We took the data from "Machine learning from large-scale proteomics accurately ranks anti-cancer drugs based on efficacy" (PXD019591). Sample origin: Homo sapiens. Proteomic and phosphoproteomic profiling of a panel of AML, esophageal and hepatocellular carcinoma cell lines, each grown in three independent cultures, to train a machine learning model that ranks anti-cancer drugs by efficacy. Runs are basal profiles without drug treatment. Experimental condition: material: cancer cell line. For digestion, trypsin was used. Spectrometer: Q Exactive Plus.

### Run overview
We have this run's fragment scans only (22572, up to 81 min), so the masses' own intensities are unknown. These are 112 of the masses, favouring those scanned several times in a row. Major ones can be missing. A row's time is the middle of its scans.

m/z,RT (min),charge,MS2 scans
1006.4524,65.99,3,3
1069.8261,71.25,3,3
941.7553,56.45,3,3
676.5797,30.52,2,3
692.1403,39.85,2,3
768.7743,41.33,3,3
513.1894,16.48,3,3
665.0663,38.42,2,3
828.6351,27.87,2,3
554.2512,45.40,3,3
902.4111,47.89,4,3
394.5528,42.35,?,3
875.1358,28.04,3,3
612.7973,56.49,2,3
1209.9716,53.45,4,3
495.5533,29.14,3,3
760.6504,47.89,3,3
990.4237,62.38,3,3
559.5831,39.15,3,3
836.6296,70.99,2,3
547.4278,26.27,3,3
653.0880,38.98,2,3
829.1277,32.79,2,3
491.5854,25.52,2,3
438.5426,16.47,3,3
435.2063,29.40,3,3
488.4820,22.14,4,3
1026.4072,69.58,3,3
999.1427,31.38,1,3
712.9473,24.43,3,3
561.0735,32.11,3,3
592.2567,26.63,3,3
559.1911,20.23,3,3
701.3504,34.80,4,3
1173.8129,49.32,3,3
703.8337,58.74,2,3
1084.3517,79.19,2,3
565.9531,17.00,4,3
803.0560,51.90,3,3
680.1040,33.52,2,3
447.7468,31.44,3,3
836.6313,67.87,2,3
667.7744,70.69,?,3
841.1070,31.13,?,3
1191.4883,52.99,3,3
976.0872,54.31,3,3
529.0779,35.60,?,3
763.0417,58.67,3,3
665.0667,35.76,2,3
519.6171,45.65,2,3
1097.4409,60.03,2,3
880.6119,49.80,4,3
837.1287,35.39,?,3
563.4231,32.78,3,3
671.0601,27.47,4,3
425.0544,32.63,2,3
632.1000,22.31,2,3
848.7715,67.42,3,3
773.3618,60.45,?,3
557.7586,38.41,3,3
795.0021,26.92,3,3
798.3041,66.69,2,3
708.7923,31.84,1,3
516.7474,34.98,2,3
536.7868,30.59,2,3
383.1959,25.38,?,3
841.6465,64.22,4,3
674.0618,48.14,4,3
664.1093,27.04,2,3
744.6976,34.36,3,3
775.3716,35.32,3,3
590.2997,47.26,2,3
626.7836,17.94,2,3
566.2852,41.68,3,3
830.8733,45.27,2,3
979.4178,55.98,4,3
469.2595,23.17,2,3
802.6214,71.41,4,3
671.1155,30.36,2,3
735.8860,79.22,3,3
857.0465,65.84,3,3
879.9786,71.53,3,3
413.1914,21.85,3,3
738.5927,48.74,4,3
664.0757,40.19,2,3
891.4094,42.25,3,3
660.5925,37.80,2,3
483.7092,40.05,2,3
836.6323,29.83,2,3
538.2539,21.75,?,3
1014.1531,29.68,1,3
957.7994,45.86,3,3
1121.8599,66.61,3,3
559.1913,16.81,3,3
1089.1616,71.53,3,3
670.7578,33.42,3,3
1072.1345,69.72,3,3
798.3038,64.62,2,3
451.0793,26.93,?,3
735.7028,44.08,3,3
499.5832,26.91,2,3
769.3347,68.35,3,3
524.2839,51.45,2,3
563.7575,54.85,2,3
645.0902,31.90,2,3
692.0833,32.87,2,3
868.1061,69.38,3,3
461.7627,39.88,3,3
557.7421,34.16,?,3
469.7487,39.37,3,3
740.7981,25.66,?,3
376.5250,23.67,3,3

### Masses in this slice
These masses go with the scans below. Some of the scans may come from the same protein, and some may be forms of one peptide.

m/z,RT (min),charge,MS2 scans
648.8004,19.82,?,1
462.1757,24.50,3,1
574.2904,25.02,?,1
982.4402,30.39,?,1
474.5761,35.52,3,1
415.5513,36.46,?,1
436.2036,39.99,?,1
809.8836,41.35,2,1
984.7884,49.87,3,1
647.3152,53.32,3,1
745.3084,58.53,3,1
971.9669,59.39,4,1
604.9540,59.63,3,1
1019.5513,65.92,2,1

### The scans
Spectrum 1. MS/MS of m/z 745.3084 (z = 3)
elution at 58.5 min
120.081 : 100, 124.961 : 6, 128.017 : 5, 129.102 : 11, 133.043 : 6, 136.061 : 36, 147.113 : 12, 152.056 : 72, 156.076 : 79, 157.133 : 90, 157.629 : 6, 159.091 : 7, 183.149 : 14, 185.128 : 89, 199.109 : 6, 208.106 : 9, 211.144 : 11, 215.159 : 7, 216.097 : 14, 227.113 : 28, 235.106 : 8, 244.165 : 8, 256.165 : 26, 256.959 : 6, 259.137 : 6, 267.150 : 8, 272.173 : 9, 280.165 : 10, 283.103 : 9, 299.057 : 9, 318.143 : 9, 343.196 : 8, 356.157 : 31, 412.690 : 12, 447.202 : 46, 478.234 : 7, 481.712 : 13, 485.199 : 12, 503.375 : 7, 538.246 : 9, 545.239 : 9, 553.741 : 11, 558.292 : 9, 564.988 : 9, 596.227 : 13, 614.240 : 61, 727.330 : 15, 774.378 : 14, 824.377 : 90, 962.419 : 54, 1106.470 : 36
Peak annotations:
156.08 y1 +H
227.11 y2 +A
356.16 y3 +E
485.20 y4 +E
614.24 y5 +E
727.33 y6 +I
824.38 y7 +P
412.69 y7(2+)
185.13 b2 +AL
256.17 b3 +A
343.20 b4 +S
558.29 b6 +NT
596.23 y5-18
447.20 y8-98(2+)
774.38 b8-18
157.13 a2
183.15 internal PI-28
211.14 internal PI
216.10 internal NT
235.11 internal SF
120.08 imm. F
133.04 imm. C(cam)
Candidate sequences:
  ALASNTSFFSGC[Carbamidomethyl]S[Phospho]PIEEEAH | 90%

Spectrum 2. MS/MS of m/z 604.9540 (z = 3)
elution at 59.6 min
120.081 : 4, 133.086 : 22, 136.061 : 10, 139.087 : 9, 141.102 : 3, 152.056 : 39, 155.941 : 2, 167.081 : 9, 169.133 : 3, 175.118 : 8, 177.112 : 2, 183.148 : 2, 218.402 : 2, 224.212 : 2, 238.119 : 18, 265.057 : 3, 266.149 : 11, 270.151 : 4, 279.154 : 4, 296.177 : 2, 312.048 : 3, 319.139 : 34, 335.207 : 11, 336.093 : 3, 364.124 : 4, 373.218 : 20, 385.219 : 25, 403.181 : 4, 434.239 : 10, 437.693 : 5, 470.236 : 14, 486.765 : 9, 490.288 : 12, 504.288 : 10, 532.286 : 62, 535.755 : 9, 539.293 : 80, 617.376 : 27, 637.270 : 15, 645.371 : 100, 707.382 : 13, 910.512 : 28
Peak annotations:
175.12 y1 +R
373.22 y3 +PT
637.27 y5 +PS[Phospho]
319.14 y5(2+)
403.18 y7(2+) +PA
385.22 b3 +RID
532.29 b4 +F
645.37 b5 +I
539.29 y5-98
270.15 y5-98(2+)
707.38 y7-98
437.69 y8-98(2+)
535.76 y10-98(2+)
910.51 b8-98
504.29 b9-98(2+)
617.38 a5
265.06 internal S[Phospho]P
266.15 internal PAP
336.09 internal S[Phospho]PA
364.12 internal PVS[Phospho]
120.08 imm. F
Candidate sequences:
  RIDFIPVS[Phospho]PAPS[Phospho]PTR | 99%

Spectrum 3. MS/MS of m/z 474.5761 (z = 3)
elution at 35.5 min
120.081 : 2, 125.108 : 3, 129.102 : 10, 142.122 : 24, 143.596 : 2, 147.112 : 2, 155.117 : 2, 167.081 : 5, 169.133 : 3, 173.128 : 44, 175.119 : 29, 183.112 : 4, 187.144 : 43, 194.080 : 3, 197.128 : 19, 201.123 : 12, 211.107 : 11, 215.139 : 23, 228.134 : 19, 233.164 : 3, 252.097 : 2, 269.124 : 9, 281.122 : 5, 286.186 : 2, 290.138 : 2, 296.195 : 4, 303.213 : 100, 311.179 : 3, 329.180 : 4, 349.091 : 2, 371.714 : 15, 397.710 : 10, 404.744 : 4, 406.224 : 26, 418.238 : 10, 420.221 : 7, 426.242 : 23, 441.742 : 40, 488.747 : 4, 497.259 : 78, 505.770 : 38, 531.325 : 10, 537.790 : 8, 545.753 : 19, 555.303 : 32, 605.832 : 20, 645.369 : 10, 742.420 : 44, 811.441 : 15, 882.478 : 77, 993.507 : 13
Peak annotations:
175.12 y1 +R
303.21 y2 +K
418.24 y3 +D
531.33 y4 +L
645.37 y5 +N
742.42 y6 +P
371.71 y6(2+)
215.14 b2 +IT
286.19 y2-17
143.60 y2-17(2+)
811.44 y7-98
406.22 y7-98(2+)
882.48 y8-98
441.74 y8-98(2+)
505.77 y9-98(2+)
545.75 y9-18(2+)
555.30 y10-98(2+)
605.83 y11-98(2+)
197.13 b2-18
296.20 b3-18
187.14 a2
173.13 internal TV-28
183.11 internal TV-18
201.12 internal TV
228.13 internal VQ
329.18 internal TVQ
Candidate sequences:
  ITVQAS[Phospho]PNLDKR | 99%

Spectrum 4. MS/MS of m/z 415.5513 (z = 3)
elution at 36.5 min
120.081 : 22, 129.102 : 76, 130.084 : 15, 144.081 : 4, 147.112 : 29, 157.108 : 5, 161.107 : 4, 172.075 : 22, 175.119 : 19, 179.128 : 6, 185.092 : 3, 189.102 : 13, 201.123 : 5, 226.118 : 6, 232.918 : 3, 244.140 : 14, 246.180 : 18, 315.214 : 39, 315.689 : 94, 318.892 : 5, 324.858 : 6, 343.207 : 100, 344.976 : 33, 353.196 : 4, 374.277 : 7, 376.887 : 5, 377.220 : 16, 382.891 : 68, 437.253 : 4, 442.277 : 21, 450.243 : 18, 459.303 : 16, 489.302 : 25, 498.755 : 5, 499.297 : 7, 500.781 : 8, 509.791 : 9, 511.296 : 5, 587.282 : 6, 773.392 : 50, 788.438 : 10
Peak annotations:
147.11 y1 +K
246.18 y2 +V
374.28 y3 +K
489.30 y4 +D
244.14 b2 +RS
343.21 b3 +V
442.28 b4 +V
129.10 y1-18
130.08 y1-17
179.13 y3-17(2+)
353.20 y6-98(2+)
511.30 b5-98
773.39 b7-98
500.78 b9-98(2+)
315.21 a3
382.89 precursor-98(3+)
120.08 imm. F
Candidate sequences:
  RSVVS[Phospho]FDKVK | 99%

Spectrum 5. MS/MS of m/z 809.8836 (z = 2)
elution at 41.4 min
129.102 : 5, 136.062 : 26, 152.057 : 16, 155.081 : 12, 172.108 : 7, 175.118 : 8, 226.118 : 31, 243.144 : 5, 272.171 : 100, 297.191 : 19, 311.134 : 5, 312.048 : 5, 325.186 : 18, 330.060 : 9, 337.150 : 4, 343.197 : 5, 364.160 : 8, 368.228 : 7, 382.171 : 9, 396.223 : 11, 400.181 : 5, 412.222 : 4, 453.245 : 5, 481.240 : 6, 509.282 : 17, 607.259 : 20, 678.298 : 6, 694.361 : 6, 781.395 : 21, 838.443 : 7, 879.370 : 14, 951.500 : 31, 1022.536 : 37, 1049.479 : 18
Peak annotations:
175.12 y1 +R
272.17 y2 +P
607.26 y5 +PGT[Phospho]
678.30 y6 +A
879.37 y8 +SN
1049.48 y10 +GL
400.18 b5
412.22 y4-98
509.28 y5-98
694.36 y7-98
781.40 y8-98
951.50 y10-98
1022.54 y11-98
311.13 b4-18
382.17 b5-18
481.24 b6-18
155.08 internal PG
226.12 internal PGA
325.19 internal PGAV
396.22 internal PGAVA
453.25 internal PGAVAG
Candidate sequences:
  SSPGAVAGLSNAPGT[Phospho]PR | 99%

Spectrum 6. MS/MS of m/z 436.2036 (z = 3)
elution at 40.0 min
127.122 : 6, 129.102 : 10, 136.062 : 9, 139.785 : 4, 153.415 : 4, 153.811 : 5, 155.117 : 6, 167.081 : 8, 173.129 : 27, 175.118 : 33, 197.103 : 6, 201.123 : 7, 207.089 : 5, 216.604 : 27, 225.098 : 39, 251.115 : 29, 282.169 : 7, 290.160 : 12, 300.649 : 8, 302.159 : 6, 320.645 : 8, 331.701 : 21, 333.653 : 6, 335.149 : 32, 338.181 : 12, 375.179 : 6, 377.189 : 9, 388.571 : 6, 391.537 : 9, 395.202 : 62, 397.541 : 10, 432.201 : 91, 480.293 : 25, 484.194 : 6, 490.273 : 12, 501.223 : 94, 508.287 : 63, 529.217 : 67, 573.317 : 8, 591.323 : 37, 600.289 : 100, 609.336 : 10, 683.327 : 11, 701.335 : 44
Peak annotations:
175.12 y1 +R
335.15 y2 +C[Carbamidomethyl]
432.20 y3 +P
216.60 y3(2+)
225.10 b2 +HS
338.18 b3 +L
395.20 b4 +G
508.29 b5 +L
609.34 b6 +T
501.22 y4-98
251.12 y4-98(2+)
600.29 y5-98
300.65 y5-98(2+)
701.34 y6-98
207.09 b2-18
377.19 b4-18
490.27 b5-18
591.32 b6-18
197.10 a2
480.29 a5
173.13 internal SL-28
201.12 internal SL
Candidate sequences:
  HSLGLTVS[Phospho]PC[Carbamidomethyl]R | 99%

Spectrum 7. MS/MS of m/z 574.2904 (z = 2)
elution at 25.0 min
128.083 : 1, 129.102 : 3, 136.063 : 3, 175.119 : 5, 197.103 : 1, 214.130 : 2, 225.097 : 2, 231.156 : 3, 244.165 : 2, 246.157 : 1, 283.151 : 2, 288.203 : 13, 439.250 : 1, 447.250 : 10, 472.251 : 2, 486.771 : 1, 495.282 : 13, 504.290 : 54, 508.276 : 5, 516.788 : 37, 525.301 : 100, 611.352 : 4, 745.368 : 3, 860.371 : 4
Peak annotations:
175.12 y1 +R
288.20 y2 +I
611.35 y5 +PPE
214.13 b2 +RG
860.37 b7
447.25 y8-98(2+)
197.10 b2-17
283.15 b3-98
439.25 b4-98
525.30 precursor-98(2+)
Candidate sequences:
  RGS[Phospho]RPPEIR | 99%

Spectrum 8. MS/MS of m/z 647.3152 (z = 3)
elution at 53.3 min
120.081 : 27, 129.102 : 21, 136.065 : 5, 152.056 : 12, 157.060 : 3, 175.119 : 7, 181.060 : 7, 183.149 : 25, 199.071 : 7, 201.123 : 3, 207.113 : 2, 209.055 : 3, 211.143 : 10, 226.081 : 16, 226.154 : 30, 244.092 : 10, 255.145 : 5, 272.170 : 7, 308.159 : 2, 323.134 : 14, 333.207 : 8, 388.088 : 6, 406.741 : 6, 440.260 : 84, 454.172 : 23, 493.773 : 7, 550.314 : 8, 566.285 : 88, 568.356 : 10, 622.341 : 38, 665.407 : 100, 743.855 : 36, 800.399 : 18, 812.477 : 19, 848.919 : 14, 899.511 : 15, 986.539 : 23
Peak annotations:
175.12 y1 +R
272.17 y2 +P
440.26 y4 +PA
568.36 y5 +K
665.41 y6 +P
333.21 y6(2+)
812.48 y7 +F
406.74 y7(2+)
899.51 y8 +S
986.54 y9 +S
493.77 y9(2+)
550.31 y10(2+) +L
622.34 y12(2+) +GS
743.86 y13(2+) +Y[Phospho]
800.40 y14(2+) +L
848.92 y15(2+) +P
566.29 y15(3+)
244.09 b2 +EN
255.15 y2-17
226.08 b2-18
323.13 b3-18
183.15 internal PL-28
201.12 internal SL
211.14 internal PL
226.15 internal PK
388.09 internal Y[Phospho]GS
454.17 internal PLY[Phospho]
120.08 imm. F
Candidate sequences:
  ENPLY[Phospho]GSLSSFPKPAPR | 99%

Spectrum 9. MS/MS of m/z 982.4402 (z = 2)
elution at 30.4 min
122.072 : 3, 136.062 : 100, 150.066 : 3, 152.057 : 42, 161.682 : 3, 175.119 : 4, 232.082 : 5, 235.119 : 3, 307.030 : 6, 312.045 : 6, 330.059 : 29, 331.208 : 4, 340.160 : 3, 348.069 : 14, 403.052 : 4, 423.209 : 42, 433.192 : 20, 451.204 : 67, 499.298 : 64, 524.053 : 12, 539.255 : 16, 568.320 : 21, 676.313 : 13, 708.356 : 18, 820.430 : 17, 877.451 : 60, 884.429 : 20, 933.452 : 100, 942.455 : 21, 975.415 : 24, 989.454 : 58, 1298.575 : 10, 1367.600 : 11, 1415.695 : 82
Peak annotations:
175.12 y1 +R
331.21 y3 +GV
499.30 y5 +PA
451.20 b6
676.31 b9 +PGA
989.45 b13
1298.58 b16 +PPD
568.32 y6-98
877.45 y9-98
1415.70 y16-98
708.36 y16-98(2+)
433.19 b6-18
1367.60 b17-98
423.21 a6
933.45 precursor-98(2+)
235.12 internal HP
340.16 internal PGAGG
Candidate sequences:
  GAGAGHPGAGGAQPPDS[Phospho]PAGVR | 90%

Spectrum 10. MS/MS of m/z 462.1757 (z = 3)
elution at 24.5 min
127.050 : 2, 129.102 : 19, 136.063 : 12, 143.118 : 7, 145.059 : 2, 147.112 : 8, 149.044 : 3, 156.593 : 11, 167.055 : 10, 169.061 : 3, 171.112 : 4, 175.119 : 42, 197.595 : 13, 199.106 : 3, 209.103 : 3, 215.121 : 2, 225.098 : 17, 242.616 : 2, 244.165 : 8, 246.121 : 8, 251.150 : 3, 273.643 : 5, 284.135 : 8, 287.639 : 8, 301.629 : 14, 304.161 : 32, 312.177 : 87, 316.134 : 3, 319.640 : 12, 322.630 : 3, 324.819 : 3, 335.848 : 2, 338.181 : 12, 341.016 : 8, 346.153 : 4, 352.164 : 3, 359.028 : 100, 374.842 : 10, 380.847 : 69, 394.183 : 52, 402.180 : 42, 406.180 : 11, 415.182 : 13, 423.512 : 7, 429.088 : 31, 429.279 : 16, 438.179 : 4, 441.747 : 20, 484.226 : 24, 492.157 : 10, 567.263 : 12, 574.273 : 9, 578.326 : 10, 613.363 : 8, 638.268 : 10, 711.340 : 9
Peak annotations:
175.12 y1 +R
312.18 y2 +H
156.59 y2(2+)
484.23 y4 +GD
242.62 y4(2+)
316.13 y5(2+) +M[Oxidation]
438.18 y7(2+) +PM[Oxidation]
567.26 y5-64
284.14 y5-64(2+)
406.18 y7-64(2+)
169.06 b2-18
492.16 b4-18
Candidate sequences:
  EGS[Phospho]RPM[Oxidation]M[Oxidation]GDHR | 99%

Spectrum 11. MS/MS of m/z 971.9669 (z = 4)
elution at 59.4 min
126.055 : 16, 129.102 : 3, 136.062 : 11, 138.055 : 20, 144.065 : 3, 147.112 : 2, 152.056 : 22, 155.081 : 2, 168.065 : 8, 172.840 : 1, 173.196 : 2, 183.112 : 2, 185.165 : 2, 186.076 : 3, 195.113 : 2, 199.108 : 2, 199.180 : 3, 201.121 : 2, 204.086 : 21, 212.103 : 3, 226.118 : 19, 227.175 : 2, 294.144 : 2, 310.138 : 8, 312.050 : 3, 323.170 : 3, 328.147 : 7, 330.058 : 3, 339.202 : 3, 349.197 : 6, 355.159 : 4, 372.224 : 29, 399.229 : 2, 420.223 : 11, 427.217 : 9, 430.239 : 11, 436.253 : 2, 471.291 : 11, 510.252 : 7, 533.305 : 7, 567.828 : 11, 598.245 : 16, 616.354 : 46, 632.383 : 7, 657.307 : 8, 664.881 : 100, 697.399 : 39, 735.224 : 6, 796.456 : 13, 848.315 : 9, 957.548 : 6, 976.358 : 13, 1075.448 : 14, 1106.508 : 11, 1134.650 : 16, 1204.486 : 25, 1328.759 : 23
Peak annotations:
147.11 y1 +K
372.22 y3 +PQ
471.29 y4 +V
349.20 y6(2+) +PE
796.46 y7 +V
1134.65 y10 +PQI
567.83 y10(2+)
616.35 y11(2+) +P
1328.76 y12 +P
664.88 y12(2+)
735.22 b6
848.32 b7 +L
1075.45 b9 +QV
1204.49 b10 +E
129.10 y1-18
1106.51 b10-98
155.08 internal PG
183.11 internal SL-18
195.11 internal PP
199.11 internal PT
201.12 internal SL
226.12 internal PQ
310.14 internal PTE-18
323.17 internal PPQ
328.15 internal PTE
339.20 internal PQI
355.16 internal EPGA
420.22 internal PPPQ
427.22 internal VPTE
436.25 internal PPQI
533.31 internal PPPQI
598.25 internal PGAEQD
657.31 internal PTEVTE
Candidate sequences:
  S[Phospho]HSLDDLQVEPGAEQDVPTEVTEPPPQIVPEVPQK | 55%
  SHS[Phospho]LDDLQVEPGAEQDVPTEVTEPPPQIVPEVPQK | 35%
The site of the modification is ambiguous.

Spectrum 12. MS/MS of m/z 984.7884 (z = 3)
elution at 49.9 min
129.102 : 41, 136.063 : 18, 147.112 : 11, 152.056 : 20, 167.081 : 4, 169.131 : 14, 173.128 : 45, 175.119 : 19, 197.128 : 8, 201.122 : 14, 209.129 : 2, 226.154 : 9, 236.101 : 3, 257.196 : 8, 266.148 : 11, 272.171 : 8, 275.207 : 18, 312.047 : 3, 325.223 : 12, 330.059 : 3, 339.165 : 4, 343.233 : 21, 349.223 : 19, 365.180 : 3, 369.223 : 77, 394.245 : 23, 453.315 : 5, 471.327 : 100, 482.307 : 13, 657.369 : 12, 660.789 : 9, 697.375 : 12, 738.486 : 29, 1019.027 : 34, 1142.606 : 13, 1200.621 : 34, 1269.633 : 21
Peak annotations: -
Candidate sequences: unassigned

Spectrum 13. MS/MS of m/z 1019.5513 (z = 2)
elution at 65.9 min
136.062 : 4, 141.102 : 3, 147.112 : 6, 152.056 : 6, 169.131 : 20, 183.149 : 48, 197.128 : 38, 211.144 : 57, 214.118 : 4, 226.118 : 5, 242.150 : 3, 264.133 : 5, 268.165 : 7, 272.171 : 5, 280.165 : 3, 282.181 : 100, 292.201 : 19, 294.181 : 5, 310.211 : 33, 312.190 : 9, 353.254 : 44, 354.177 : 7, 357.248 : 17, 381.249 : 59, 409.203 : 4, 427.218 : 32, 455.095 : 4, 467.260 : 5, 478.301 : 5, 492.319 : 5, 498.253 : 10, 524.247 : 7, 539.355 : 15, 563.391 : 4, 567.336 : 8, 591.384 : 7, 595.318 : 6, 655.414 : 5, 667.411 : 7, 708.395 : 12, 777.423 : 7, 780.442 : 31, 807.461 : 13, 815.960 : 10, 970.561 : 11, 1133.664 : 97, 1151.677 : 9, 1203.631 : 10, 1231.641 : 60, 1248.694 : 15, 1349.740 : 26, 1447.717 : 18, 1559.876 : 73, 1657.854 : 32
Peak annotations:
147.11 y1 +K
357.25 y3 +PL
524.25 y4 +S[Phospho]
1231.64 y10
1447.72 y12 +TD
1657.85 y14 +PI
197.13 b2 +VP
310.21 b3 +L
381.25 b4 +A
478.30 b5 +P
591.38 b6 +I
807.46 b8 +TD
539.36 y5-98
667.41 y6-98
1133.66 y10-98
567.34 y10-98(2+)
1248.69 y11-98
1349.74 y12-98
1559.88 y14-98
780.44 y14-98(2+)
815.96 y15-98(2+)
292.20 b3-18
169.13 a2
353.25 a4
563.39 a6
970.56 precursor-98(2+)
183.15 internal PL-28
211.14 internal PL
226.12 internal PQ
242.15 internal QL
282.18 internal PLA
294.18 internal PIT-18
312.19 internal PIT
354.18 internal PQQ
427.22 internal PITD
467.26 internal PQQL
492.32 internal PLAPI
595.32 internal PQQLQ
Candidate sequences:
  VPLAPITDPQQLQLS[Phospho]PLK | 99%

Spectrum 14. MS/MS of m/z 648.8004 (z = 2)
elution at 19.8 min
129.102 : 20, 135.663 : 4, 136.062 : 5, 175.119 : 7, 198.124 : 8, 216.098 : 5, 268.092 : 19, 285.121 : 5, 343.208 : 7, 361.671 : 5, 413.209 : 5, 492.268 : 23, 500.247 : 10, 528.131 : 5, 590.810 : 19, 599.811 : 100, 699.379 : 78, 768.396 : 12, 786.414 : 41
Peak annotations:
175.12 y1 +R
343.21 y3 +PA
699.38 y7
786.41 y8 +S
216.10 b2 +SQ
768.40 y8-18
492.27 y10-98(2+)
285.12 b3-98
413.21 b4-98
500.25 b5-98
599.81 precursor-98(2+)
Candidate sequences:
  SQS[Phospho]KSPTGTPAR | 90%
  SQSKS[Phospho]PTGTPAR | 10%
The site of the modification is ambiguous.

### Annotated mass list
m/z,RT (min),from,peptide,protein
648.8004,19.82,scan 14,SQS[Phospho]KSPTGTPAR (site uncertain),TRA2A
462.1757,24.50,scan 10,EGS[Phospho]RPM[Oxidation]M[Oxidation]GDHR,SAFB2
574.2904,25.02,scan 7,RGS[Phospho]RPPEIR,RASGRP2
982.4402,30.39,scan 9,GAGAGHPGAGGAQPPDS[Phospho]PAGVR,SNTB1
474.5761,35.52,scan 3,ITVQAS[Phospho]PNLDKR,MAP3K21
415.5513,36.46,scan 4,RSVVS[Phospho]FDKVK,SAFB
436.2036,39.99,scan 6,HSLGLTVS[Phospho]PC[Carbamidomethyl]R,C14orf93
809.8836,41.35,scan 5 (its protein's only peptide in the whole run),SSPGAVAGLSNAPGT[Phospho]PR,SSBP4 (rests on one peptide)
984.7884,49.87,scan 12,unknown,-
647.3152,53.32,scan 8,ENPLY[Phospho]GSLSSFPKPAPR,INPP5D
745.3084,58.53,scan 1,ALASNTSFFSGC[Carbamidomethyl]S[Phospho]PIEEEAH,KIF4A (or a close relative)
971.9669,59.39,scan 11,S[Phospho]HSLDDLQVEPGAEQDVPTEVTEPPPQIVPEVPQK (site uncertain),SASH1
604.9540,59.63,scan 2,RIDFIPVS[Phospho]PAPS[Phospho]PTR,PABIR1
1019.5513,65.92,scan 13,VPLAPITDPQQLQLS[Phospho]PLK,RRM2